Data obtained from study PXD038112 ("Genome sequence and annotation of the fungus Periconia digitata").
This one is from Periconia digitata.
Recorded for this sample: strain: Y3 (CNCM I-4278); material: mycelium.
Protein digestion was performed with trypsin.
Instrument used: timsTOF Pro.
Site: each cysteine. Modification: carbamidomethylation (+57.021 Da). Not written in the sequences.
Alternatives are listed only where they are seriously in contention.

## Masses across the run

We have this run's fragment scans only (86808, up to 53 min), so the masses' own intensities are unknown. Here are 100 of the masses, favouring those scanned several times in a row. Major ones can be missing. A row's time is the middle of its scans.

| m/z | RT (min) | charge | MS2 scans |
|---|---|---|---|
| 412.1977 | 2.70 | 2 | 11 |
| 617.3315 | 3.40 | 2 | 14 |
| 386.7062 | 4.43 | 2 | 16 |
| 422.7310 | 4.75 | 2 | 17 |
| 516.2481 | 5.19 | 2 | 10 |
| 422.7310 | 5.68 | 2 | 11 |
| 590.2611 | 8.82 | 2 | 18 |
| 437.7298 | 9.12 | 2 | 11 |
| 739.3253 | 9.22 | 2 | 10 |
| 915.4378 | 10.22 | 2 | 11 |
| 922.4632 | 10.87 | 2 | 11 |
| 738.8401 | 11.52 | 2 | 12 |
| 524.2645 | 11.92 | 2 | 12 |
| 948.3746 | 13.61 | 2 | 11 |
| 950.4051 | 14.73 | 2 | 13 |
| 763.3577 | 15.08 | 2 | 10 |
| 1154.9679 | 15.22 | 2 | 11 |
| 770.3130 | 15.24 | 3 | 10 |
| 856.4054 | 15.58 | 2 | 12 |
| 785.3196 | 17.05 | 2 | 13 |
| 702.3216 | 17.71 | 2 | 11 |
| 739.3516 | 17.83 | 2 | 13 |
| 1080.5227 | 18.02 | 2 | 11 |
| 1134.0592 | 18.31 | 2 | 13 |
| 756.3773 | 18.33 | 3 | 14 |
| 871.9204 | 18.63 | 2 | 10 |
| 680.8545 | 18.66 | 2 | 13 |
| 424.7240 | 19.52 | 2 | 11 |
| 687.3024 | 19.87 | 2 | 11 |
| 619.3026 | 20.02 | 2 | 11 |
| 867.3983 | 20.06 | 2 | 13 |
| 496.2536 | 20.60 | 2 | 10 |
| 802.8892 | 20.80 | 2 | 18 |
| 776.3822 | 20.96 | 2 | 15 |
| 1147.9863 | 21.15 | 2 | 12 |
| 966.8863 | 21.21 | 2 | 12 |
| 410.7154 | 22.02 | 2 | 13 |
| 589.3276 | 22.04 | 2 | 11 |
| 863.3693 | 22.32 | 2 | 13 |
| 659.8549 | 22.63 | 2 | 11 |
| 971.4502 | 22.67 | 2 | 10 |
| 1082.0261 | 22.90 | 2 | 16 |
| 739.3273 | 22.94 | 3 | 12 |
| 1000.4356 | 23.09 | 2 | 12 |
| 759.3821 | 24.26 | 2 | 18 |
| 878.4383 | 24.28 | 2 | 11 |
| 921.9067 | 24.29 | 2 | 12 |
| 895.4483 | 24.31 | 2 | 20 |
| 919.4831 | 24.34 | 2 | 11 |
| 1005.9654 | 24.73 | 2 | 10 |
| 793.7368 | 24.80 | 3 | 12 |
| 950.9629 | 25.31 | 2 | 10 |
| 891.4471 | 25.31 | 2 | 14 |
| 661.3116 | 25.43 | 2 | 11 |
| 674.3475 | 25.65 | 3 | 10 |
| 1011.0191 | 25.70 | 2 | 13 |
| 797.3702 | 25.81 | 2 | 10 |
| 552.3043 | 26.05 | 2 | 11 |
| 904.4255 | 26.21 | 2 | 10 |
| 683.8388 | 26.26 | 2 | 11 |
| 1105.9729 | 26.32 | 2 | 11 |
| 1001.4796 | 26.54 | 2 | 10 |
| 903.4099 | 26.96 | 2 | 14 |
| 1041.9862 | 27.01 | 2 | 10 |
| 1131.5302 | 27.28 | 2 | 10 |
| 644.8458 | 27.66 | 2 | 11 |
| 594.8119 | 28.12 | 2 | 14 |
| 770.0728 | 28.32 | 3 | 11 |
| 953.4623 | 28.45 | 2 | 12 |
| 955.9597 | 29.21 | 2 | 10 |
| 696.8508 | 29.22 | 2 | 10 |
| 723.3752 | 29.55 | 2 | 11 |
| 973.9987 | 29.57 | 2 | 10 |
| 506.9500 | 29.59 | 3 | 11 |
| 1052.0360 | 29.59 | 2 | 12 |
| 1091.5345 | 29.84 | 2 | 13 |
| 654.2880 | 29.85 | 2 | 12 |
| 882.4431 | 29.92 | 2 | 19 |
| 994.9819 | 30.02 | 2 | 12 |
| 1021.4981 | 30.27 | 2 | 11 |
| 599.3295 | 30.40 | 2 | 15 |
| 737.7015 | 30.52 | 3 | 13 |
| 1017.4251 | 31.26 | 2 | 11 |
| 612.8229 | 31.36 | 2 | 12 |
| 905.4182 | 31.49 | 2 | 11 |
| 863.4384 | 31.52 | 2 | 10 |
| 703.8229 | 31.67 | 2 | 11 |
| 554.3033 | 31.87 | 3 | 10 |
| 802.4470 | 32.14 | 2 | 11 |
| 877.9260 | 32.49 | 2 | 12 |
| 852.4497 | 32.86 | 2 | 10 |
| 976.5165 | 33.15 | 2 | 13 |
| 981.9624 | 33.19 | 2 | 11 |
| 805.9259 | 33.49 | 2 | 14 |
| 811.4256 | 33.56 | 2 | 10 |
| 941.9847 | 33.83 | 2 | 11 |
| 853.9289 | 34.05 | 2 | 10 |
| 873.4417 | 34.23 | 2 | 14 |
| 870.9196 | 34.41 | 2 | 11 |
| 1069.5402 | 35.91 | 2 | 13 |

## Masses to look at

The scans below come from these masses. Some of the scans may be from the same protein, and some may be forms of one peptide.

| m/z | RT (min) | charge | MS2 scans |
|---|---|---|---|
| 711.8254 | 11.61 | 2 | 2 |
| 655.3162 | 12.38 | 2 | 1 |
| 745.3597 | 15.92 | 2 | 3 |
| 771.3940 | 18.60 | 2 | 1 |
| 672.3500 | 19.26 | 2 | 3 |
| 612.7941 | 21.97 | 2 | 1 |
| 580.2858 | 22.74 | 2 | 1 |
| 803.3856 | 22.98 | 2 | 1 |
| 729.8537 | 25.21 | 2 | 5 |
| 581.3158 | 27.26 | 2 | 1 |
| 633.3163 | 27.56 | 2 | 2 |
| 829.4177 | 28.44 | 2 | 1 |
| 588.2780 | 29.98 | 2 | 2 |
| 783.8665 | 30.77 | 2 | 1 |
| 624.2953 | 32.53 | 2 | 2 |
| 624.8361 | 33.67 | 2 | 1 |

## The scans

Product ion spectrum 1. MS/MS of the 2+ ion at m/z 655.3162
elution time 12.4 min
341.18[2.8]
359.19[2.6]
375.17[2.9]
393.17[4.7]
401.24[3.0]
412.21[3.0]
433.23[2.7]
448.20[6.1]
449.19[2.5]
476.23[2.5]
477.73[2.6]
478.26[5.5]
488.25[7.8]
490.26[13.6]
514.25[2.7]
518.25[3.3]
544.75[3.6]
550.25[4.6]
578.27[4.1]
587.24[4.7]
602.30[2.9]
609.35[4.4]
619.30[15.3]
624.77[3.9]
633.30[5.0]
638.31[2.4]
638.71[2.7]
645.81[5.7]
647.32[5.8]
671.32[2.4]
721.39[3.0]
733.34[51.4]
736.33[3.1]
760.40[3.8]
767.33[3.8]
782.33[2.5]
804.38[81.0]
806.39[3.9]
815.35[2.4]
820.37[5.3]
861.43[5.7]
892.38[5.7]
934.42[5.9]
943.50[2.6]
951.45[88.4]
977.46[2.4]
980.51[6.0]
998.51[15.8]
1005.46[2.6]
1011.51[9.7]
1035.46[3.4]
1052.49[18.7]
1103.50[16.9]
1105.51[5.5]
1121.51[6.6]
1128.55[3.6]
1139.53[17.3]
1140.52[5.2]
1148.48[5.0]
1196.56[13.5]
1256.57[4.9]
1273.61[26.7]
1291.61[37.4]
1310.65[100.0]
Fragment annotation: 490.26 (y5), 619.30 (y6), 733.34 (y7), 804.38 (y8), 951.45 (y9), 476.23 (y9++), 1052.49 (y10), 1139.53 (y11), 1196.56 (y12), 359.19 (b4), 820.37 (b8), 934.42 (b9), 1005.46 (b10), 1035.46 (y10-NH3), 1121.51 (y11-H2O), 341.18 (b4-H2O), 488.25 (b5-H2O), 977.46 (a10), 393.17 (int(GSTF))
Match: LGSTFANENASAK (confidence 0.99)

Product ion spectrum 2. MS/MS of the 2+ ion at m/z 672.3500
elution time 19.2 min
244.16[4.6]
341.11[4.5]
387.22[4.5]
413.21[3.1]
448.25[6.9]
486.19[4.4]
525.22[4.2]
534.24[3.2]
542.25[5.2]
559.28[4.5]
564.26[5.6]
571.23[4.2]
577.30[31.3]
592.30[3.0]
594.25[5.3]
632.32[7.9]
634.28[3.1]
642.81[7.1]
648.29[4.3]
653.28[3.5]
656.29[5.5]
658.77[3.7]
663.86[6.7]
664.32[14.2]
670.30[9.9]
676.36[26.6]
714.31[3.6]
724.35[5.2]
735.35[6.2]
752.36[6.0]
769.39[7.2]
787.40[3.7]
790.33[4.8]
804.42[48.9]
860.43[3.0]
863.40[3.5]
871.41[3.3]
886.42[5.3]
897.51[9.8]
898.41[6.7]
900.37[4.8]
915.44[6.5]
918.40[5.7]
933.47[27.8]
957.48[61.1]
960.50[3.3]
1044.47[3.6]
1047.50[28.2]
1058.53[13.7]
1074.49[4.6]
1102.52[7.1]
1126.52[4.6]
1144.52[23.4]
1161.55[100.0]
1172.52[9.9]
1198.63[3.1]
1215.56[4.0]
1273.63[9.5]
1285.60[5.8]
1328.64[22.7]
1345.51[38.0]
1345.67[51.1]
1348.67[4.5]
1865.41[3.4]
Fragment annotation: 632.32 (y6), 860.43 (y8), 957.48 (y9), 1058.53 (y10), 387.22 (b4), 577.30 (y11-H2O++)
Match: TALTPEVDATPTK (confidence 0.65)
Another precursor seems to contribute: AINNEQVEGFPK (2+, m/z 673.34): 244.16 (y2), 448.25 (y4), 676.36 (y6), 804.42 (y7), 933.47 (y8), 1047.50 (y9), 1102.52 (b10), 1161.55 (y10)

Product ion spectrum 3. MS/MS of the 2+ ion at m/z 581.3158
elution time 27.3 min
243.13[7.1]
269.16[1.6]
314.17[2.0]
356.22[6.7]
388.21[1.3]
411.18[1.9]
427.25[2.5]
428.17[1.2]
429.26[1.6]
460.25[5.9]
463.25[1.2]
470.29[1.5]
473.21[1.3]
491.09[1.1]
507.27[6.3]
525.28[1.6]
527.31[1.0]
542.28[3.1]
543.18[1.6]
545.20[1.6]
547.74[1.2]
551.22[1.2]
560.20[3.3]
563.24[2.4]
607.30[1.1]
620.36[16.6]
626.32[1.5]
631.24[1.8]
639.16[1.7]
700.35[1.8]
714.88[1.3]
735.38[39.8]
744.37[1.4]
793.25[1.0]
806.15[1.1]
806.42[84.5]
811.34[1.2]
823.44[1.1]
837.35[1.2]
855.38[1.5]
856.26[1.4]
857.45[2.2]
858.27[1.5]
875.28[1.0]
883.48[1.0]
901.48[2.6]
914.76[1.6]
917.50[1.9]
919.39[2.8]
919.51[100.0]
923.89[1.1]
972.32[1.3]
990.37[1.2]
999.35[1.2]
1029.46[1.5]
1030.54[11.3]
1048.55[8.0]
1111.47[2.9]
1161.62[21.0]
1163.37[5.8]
Fragment annotation: 507.27 (y5), 620.36 (y6), 735.38 (y7), 806.42 (y8), 919.51 (y9), 460.25 (y9++), 1048.55 (y10), 243.13 (b2), 356.22 (b3), 427.25 (b4), 542.28 (b5), 857.45 (b8), 388.21 (y4-H2O), 901.48 (y9-H2O), 1030.54 (y10-H2O), 314.17 (int(EIA))
Match: LEIADITTGTK (confidence 0.99)

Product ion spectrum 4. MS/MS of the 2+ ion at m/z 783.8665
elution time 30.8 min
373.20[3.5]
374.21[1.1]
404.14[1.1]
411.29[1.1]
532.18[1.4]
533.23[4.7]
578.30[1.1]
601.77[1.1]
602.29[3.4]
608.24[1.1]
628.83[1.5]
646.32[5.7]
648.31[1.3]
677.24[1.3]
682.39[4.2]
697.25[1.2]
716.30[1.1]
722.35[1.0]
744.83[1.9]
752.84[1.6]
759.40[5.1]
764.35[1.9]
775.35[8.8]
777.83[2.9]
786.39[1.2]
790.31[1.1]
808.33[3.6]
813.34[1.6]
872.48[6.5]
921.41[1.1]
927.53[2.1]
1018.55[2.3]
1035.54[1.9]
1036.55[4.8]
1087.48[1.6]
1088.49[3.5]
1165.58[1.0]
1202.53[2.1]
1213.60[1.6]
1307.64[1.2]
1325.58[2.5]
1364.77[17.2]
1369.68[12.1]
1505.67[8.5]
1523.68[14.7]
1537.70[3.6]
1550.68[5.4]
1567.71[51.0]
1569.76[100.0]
Fragment annotation: 373.20 (y3), 533.23 (y4), 646.32 (y5), 759.40 (y6), 872.48 (y7), 1035.54 (y8), 532.18 (b5), 808.33 (b7), 921.41 (b8), 677.24 (b6-H2O), 790.31 (b7-H2O), 775.35 (p-NH3++)
Match: SADEEYLILCPEK (confidence 0.98)

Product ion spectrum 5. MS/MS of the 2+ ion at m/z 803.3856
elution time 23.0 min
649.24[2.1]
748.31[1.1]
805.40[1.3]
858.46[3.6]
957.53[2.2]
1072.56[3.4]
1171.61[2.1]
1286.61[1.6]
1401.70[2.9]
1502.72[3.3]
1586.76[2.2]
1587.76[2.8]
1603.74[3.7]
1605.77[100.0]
Fragment annotation: 858.46 (y7), 957.53 (y8), 1072.56 (y9), 1171.61 (y10), 1401.70 (y12), 649.24 (b6), 748.31 (b7), 1605.77 (p)
Match: GFDDVDVTEDKPIR (confidence 0.90)

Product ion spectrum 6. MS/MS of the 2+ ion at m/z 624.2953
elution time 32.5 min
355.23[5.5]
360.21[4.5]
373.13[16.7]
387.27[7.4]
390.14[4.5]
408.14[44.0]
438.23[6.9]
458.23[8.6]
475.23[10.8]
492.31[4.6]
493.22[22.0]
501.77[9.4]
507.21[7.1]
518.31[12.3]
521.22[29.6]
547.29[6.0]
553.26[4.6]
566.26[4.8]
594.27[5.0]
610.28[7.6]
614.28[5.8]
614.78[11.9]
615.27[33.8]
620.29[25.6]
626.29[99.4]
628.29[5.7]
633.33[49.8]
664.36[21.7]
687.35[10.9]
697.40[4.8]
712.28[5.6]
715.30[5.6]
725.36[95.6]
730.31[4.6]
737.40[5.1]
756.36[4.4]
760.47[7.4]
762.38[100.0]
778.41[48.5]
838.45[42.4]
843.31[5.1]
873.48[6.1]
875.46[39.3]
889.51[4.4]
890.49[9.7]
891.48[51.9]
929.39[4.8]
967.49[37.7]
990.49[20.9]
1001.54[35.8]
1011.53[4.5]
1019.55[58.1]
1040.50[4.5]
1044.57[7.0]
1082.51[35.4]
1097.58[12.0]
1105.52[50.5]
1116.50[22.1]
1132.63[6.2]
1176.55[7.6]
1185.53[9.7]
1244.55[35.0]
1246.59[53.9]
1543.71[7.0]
Fragment annotation: 387.27 (y3), 518.31 (y4), 633.33 (y5), 762.38 (y6), 875.46 (y7), 438.23 (y7++), 990.49 (y8), 1105.52 (y9), 553.26 (y9++), 1176.55 (y10), 373.13 (b4), 712.28 (b7-H2O), 843.31 (b8-H2O)
Match: AADDLEDMLVR (confidence 0.99)

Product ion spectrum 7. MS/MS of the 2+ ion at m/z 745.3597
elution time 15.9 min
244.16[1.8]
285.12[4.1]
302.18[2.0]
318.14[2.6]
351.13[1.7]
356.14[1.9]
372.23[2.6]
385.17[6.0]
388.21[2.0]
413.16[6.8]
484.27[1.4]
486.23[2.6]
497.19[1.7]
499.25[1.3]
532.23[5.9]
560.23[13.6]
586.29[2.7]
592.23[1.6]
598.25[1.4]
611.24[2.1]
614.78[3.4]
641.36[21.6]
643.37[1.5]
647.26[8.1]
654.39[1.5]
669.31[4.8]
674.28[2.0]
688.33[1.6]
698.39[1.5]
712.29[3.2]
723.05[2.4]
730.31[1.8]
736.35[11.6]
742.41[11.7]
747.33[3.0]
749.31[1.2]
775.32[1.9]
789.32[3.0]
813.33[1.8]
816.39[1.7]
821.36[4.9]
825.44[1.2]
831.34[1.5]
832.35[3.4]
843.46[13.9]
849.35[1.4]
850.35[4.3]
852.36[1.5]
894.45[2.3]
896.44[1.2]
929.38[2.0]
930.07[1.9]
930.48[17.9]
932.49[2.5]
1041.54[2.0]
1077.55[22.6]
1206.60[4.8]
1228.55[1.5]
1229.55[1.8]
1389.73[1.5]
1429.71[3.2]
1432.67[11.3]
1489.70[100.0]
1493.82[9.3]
Fragment annotation: 372.23 (y3), 641.36 (y6), 742.41 (y7), 843.46 (y8), 930.48 (y9), 1077.55 (y10), 1206.60 (y11), 1432.67 (y13), 413.16 (b4), 560.23 (b5), 647.26 (b6), 849.35 (b8), 825.44 (y8-H2O), 730.31 (b7-H2O), 831.34 (b8-H2O), 1228.55 (b12-H2O), 1229.55 (b12-NH3), 385.17 (a4), 821.36 (a8), 736.35 (p-H2O++), 1489.70 (p), 356.14 (int(PEE))
Match: GPEEFSTTPATQPK (confidence 0.99)

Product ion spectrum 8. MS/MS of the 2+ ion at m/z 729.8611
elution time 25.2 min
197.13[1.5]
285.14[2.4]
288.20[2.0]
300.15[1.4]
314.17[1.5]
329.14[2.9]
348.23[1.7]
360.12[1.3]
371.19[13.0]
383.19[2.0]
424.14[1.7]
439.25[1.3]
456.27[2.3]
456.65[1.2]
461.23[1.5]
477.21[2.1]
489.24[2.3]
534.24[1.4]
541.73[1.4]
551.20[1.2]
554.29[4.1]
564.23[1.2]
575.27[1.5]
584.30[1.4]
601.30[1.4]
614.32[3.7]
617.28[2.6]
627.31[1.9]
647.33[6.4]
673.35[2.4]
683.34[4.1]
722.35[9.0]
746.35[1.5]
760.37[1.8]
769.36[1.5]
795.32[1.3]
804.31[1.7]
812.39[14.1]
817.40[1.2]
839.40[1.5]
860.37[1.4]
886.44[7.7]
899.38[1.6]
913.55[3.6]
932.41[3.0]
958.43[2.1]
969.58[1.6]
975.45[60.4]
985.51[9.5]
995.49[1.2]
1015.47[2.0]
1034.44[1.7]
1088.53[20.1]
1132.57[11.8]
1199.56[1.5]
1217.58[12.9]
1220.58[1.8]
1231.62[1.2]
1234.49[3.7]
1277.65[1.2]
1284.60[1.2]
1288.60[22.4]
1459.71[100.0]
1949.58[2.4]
Fragment annotation: 288.20 (y2), 554.29 (y4), 683.34 (y5), 812.39 (y6), 975.45 (y7), 1088.53 (y8), 1217.58 (y9), 1288.60 (y10), 371.19 (b4), 647.33 (b6), 1284.60 (b11), 958.43 (y7-NH3), 1199.56 (y9-H2O), 314.17 (int(LAE)), 551.20 (int(YEEE))
Match: GLAEIYEEEHLR (confidence 0.99)

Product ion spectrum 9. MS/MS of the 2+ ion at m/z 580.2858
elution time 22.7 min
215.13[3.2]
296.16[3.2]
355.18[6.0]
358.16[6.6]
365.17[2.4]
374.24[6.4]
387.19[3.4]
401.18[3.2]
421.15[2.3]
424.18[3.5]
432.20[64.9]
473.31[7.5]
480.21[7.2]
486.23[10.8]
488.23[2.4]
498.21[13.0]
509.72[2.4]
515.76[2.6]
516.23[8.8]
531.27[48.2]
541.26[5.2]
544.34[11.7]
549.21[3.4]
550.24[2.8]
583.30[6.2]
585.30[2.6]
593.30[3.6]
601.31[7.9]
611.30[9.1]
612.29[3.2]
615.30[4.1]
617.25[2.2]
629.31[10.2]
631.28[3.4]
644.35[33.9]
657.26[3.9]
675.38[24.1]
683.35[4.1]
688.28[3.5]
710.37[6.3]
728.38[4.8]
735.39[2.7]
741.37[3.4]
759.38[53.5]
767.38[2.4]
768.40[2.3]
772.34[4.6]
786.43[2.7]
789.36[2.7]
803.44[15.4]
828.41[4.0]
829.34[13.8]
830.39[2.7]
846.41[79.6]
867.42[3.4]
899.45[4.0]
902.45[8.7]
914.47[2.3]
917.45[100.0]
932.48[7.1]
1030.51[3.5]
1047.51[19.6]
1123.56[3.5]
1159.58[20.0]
Fragment annotation: 432.20 (y3), 531.27 (y4), 644.35 (y5), 759.38 (y6), 846.41 (y7), 917.45 (y8), 1030.51 (y9), 515.76 (y9++), 516.23 (b5), 629.31 (b6), 728.38 (b7), 741.37 (y6-H2O), 828.41 (y7-H2O), 899.45 (y8-H2O), 296.16 (b3-H2O), 498.21 (b5-H2O), 611.30 (b6-H2O), 710.37 (b7-H2O), 488.23 (a5), 601.31 (a6)
Match: ELASDIVPCR (confidence 0.99)

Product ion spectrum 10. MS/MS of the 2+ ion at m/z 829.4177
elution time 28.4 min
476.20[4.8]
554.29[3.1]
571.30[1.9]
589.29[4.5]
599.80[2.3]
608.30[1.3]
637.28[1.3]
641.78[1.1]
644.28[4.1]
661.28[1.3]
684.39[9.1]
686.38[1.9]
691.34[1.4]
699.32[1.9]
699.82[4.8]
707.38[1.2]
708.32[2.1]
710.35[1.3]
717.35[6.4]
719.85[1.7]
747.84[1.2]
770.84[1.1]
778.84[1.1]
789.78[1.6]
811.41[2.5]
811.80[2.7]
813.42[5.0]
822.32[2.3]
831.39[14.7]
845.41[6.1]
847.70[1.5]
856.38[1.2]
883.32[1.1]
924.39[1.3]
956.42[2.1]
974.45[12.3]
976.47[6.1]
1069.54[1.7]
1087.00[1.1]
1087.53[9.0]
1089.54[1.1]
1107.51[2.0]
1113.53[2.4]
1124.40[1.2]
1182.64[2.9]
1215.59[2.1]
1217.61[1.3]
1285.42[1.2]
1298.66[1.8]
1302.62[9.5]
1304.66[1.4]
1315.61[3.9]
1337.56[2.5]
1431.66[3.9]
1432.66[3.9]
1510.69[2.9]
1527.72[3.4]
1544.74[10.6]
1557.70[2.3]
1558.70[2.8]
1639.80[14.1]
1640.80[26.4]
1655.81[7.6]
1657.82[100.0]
Fragment annotation: 476.20 (y4), 589.29 (y5), 717.35 (y6), 845.41 (y7), 974.45 (y8), 1087.53 (y9), 1215.59 (y10), 608.30 (y10++), 1302.62 (y11), 1431.66 (y12), 1544.74 (y13), 571.30 (b5), 684.39 (b6), 813.42 (b7), 1069.54 (b9), 1182.64 (b10), 1527.72 (y13-NH3), 1657.82 (p), 1432.66 (y12 M+1)
Match: ILESQLEQQLDEGR (confidence 0.99)

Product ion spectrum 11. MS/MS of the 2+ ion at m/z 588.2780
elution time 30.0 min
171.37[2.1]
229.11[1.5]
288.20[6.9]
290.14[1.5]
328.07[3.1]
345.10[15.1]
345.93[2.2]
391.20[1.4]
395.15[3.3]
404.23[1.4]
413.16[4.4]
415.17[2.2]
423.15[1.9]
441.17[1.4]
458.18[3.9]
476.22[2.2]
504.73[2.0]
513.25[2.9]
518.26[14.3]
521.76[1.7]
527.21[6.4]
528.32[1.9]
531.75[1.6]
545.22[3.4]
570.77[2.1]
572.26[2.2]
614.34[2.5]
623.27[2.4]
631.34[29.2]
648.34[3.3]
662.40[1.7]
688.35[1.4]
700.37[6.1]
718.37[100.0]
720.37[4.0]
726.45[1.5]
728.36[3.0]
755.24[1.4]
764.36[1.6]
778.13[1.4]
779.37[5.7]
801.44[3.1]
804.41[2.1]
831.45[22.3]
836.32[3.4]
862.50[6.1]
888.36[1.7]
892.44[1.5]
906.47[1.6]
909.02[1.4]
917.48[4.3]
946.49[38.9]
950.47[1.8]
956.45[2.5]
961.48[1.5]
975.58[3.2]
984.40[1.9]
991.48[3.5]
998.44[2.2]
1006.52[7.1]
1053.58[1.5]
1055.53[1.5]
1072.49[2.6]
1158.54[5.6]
Fragment annotation: 288.20 (y2), 518.26 (y4), 631.34 (y5), 718.37 (y6), 831.45 (y7), 946.49 (y8), 345.10 (b3), 458.18 (b4), 545.22 (b5), 888.36 (b8), 700.37 (y6-H2O), 521.76 (y9-H2O++), 328.07 (b3-NH3), 441.17 (b4-NH3), 527.21 (b5-H2O), 984.40 (b9-NH3)
Match: DNDLSLDDLR (confidence 0.99)

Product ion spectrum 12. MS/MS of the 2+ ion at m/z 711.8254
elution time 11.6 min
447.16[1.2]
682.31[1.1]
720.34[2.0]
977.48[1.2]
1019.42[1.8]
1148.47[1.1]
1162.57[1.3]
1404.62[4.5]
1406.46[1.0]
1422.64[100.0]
Fragment annotation: 682.31 (y6), 1019.42 (b9), 1148.47 (b10)
Match: RPGDDISYDEAGK (confidence 0.90)

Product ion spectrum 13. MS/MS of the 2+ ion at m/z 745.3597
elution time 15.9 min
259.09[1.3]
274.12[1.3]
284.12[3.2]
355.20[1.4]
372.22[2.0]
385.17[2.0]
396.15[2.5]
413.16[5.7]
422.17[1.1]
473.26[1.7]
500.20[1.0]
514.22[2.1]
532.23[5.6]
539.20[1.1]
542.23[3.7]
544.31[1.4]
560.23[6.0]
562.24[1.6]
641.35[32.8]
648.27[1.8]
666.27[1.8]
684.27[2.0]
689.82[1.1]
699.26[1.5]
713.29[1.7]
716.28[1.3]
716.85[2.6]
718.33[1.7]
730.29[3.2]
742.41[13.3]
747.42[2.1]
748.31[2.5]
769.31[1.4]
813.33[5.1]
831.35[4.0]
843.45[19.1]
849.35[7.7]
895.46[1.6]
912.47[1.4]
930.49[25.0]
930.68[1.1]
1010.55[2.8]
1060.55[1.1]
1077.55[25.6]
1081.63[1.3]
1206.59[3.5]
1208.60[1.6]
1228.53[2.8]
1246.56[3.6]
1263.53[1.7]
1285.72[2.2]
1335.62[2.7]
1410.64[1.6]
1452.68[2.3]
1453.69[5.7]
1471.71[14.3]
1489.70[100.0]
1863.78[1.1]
The same precursor as scan 7 and at about the same time. The peaks in common include that scan's b5, b8, y6, y7, y8, y9, y10 and y11.
Fragment annotation: 372.22 (y3), 473.26 (y4), 544.31 (y5), 641.35 (y6), 742.41 (y7), 843.45 (y8), 930.49 (y9), 1077.55 (y10), 1206.59 (y11), 1335.62 (y12), 716.85 (y13++), 284.12 (b3), 413.16 (b4), 560.23 (b5), 748.31 (b7), 849.35 (b8), 1246.56 (b12), 355.20 (y3-NH3), 912.47 (y9-H2O), 542.23 (b5-H2O), 730.29 (b7-H2O), 831.35 (b8-H2O), 1228.53 (b12-H2O), 385.17 (a4), 1489.70 (p), 259.09 (int(EE))
Match: GPEEFSTTPATQPK (confidence 0.99)

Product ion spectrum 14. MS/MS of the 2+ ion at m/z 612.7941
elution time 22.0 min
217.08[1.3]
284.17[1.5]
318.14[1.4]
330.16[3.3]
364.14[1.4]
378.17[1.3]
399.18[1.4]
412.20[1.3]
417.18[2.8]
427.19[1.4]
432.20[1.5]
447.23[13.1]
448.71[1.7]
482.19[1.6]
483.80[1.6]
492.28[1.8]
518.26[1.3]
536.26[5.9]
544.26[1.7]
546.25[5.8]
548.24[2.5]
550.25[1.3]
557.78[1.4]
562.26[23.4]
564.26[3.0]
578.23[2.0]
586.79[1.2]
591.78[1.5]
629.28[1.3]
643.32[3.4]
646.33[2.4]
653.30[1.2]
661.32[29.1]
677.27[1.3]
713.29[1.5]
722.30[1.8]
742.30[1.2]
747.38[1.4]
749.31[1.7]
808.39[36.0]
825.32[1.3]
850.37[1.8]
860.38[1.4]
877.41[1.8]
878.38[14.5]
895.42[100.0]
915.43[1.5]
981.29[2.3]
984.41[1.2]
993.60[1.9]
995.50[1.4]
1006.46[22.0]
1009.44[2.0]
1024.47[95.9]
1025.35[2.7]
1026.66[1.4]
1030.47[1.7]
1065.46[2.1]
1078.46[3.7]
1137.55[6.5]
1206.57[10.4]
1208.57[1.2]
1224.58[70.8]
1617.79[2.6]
Fragment annotation: 284.17 (y2), 447.23 (y3), 562.26 (y4), 661.32 (y5), 808.39 (y6), 895.42 (y7), 1024.47 (y8), 1137.55 (y9), 330.16 (b3), 564.26 (b5), 1078.46 (b9), 643.32 (y5-H2O), 877.41 (y7-H2O), 1006.46 (y8-H2O), 399.18 (b4-H2O), 546.25 (b5-H2O), 536.26 (a5), 1224.58 (p), 217.08 (int(ES)), 364.14 (int(ESF))
Match: SLESFVDYHK (confidence 0.99)

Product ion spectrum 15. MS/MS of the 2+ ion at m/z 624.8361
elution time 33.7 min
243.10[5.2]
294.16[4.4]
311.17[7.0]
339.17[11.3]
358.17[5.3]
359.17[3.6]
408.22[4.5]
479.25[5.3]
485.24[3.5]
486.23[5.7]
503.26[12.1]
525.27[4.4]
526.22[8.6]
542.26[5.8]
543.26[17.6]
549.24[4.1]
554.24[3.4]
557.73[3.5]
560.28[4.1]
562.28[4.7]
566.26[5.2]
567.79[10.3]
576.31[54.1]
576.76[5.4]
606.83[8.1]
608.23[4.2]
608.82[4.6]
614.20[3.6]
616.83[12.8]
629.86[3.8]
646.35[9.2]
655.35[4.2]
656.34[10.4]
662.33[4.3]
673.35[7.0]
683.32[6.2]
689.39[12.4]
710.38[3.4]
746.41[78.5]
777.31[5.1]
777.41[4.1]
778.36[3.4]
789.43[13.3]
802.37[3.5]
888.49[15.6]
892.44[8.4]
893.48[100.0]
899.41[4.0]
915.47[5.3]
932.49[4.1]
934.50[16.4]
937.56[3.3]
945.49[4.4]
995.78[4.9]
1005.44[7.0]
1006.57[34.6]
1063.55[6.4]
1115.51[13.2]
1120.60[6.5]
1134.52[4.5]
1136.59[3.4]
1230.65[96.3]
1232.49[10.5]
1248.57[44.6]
Fragment annotation: 408.22 (y4), 479.25 (y5), 576.31 (y6), 689.39 (y7), 746.41 (y8), 893.48 (y9), 1006.57 (y10), 1120.60 (y11), 243.10 (b2), 503.26 (b4), 560.28 (b5), 673.35 (b6), 339.17 (b3-NH3), 485.24 (b4-H2O), 486.23 (b4-NH3), 542.26 (b5-H2O), 543.26 (b5-NH3), 655.35 (b6-H2O), 656.34 (b6-NH3)
Match: QNIFGLPAGGFK (confidence 0.99)

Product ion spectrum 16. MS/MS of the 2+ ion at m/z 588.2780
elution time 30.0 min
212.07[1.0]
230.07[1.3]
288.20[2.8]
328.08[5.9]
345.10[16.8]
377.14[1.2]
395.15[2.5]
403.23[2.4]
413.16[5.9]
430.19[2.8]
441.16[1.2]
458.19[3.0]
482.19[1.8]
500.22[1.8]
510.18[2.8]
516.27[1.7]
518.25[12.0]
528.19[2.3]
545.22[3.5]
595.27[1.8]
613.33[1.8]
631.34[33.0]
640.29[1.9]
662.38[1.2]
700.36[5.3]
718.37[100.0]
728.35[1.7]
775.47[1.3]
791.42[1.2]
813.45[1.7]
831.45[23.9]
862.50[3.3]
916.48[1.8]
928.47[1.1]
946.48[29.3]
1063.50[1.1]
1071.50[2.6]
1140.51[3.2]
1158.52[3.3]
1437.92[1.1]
Same precursor as scan 11 and at about the same time. Shared peaks include that scan's b4, b5, y2, y4, y5, y6, y7 and y8.
Fragment annotation: 288.20 (y2), 403.23 (y3), 518.25 (y4), 631.34 (y5), 718.37 (y6), 831.45 (y7), 946.48 (y8), 230.07 (b2), 345.10 (b3), 458.19 (b4), 545.22 (b5), 613.33 (y5-H2O), 700.36 (y6-H2O), 813.45 (y7-H2O), 928.47 (y8-H2O), 328.08 (b3-NH3), 441.16 (b4-NH3), 528.19 (b5-NH3), 640.29 (b6-H2O)
Match: DNDLSLDDLR (confidence 0.99)

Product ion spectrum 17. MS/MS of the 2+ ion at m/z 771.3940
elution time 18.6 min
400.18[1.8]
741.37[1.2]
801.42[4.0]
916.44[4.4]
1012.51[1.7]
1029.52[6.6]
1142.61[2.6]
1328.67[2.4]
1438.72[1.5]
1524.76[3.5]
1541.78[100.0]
Fragment annotation: 801.42 (y7), 916.44 (y8), 1029.52 (y9), 1142.61 (y10), 1328.67 (y12), 400.18 (b4), 741.37 (b7), 1012.51 (y9-NH3), 1541.78 (p)
Match: NVDALLDGNTKPER (confidence 0.90)

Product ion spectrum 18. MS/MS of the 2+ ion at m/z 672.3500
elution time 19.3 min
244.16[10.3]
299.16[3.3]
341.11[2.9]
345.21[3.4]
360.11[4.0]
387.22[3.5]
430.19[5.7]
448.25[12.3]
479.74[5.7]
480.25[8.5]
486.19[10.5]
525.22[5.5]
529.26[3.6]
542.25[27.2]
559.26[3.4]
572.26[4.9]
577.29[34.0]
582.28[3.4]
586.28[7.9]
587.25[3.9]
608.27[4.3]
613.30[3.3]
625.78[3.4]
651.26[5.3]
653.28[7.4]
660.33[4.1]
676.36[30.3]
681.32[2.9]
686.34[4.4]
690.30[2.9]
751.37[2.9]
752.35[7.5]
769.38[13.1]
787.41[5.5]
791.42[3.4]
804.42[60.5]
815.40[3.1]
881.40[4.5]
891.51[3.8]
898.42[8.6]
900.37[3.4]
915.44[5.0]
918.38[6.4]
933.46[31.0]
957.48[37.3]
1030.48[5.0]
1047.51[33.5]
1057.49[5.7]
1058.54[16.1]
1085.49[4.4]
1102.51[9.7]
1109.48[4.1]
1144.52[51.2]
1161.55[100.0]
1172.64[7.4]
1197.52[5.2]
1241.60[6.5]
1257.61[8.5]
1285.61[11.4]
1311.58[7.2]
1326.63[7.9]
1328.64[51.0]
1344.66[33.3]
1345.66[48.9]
Fragment annotation: 345.21 (y3), 957.48 (y9), 1058.54 (y10)
Match: TALTPEVDATPTK (confidence 0.45)
Another precursor seems to contribute: AINNEQVEGFPK (2+, m/z 673.34): 448.25 (y4), 577.29 (y5), 676.36 (y6), 804.42 (y7), 898.42 (b8), 933.46 (y8), 1047.51 (y9), 1102.51 (b10), 1161.55 (y10)

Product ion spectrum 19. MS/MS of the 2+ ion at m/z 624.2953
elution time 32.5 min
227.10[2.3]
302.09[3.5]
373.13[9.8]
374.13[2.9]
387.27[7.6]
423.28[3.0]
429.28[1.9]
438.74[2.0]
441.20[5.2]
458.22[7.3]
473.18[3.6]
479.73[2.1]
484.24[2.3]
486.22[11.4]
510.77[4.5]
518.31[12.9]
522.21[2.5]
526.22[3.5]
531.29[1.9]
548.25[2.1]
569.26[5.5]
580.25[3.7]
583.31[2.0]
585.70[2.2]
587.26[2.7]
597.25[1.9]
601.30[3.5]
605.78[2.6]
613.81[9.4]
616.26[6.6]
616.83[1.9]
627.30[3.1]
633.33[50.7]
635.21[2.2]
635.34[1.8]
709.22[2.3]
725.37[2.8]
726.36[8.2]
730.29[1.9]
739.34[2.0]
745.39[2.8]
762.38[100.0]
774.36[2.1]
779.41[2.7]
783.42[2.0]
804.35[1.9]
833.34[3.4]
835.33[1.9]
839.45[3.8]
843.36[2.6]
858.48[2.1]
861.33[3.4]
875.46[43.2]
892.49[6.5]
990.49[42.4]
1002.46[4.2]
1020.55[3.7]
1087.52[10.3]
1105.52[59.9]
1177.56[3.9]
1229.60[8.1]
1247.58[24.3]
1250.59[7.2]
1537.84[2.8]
Same precursor as scan 6 and at about the same time. Shared peaks include that scan's b4, y3, y4, y5, y6, y7, y8 and y9.
Fragment annotation: 387.27 (y3), 518.31 (y4), 633.33 (y5), 762.38 (y6), 875.46 (y7), 990.49 (y8), 1105.52 (y9), 373.13 (b4), 486.22 (b5), 730.29 (b7), 861.33 (b8), 597.25 (b6-H2O), 458.22 (a5), 1247.58 (p), 473.18 (int(DDLE))
Match: AADDLEDMLVR (confidence 0.99)

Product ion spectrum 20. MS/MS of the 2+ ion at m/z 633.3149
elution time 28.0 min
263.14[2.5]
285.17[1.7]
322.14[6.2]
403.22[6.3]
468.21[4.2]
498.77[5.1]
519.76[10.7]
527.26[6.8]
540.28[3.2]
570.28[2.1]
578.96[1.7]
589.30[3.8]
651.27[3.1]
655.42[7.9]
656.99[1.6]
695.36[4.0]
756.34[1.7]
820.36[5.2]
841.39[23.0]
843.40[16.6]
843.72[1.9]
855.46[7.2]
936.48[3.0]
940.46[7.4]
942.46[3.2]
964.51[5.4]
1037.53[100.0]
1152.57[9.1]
Fragment annotation: 403.22 (y3), 540.28 (y4), 841.39 (y6), 940.46 (y7), 1037.53 (y8)
Match: LDPVWDHLDR (confidence 0.98)

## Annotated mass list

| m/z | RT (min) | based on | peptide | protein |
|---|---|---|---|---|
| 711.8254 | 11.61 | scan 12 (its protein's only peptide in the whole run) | RPGDDISYDEAGK | S-adenosyl-L-methionine-dependent methyltransferase (A0A9W4XZH1) (rests on one peptide) |
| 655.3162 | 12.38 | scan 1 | LGSTFANENASAK | Nucleoporin Nup159/Nup146 N-terminal domain-containing protein (A0A9W4UQA7) |
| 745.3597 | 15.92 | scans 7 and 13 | GPEEFSTTPATQPK | Nucleoporin Nup159/Nup146 N-terminal domain-containing protein (A0A9W4UQA7) |
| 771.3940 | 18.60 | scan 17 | NVDALLDGNTKPER | Nucleoporin Nup159/Nup146 N-terminal domain-containing protein (A0A9W4UQA7) |
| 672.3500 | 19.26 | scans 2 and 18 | TALTPEVDATPTK (uncertain) | Nucleoporin Nup159/Nup146 N-terminal domain-containing protein (A0A9W4UQA7), if the peptide is right |
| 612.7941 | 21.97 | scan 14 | SLESFVDYHK | Nucleoporin Nup159/Nup146 N-terminal domain-containing protein (A0A9W4UQA7) |
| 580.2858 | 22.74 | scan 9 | ELASDIVPCR | Nucleoporin Nup159/Nup146 N-terminal domain-containing protein (A0A9W4UQA7) |
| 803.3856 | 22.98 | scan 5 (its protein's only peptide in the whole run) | GFDDVDVTEDKPIR | SAM-dependent MTase RsmB/NOP-type domain-containing protein (A0A9W4UIV8) (rests on one peptide) |
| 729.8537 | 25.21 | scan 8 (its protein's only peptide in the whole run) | GLAEIYEEEHLR | U3 small nucleolar ribonucleoprotein protein MPP10 (A0A9W4UNK3) (rests on one peptide) |
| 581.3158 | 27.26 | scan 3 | LEIADITTGTK | Nucleoporin Nup159/Nup146 N-terminal domain-containing protein (A0A9W4UQA7) |
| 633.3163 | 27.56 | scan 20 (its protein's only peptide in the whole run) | LDPVWDHLDR | Glycoside hydrolase (A0A9W4UR66) (rests on one peptide) |
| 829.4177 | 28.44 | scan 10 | ILESQLEQQLDEGR | Nucleoporin Nup159/Nup146 N-terminal domain-containing protein (A0A9W4UQA7) |
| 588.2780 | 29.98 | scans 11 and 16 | DNDLSLDDLR | Nucleoporin Nup159/Nup146 N-terminal domain-containing protein (A0A9W4UQA7) |
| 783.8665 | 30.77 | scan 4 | SADEEYLILCPEK | Nucleoporin Nup159/Nup146 N-terminal domain-containing protein (A0A9W4UQA7) |
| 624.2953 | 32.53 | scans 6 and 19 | AADDLEDMLVR | Nucleoporin Nup159/Nup146 N-terminal domain-containing protein (A0A9W4UQA7) |
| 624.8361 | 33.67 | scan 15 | QNIFGLPAGGFK | Nucleoporin Nup159/Nup146 N-terminal domain-containing protein (A0A9W4UQA7) |

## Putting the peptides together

- Scans 1, 3, 4, 6, 7, 9, 10, 11, 13, 14, 15, 16, 17 and 19: 11 peptides of Nucleoporin Nup159/Nup146 N-terminal domain-containing protein (PDIGIT_LOCUS11973, A0A9W4UQA7). These scans cover residues 123-135, 142-155, 188-198, 754-778, 815-828, 1072-1081, 1126-1135, 1140-1149, 1174-1187 and 1423-1433 of its 1442 residues. Scans 2 and 18 may belong here too.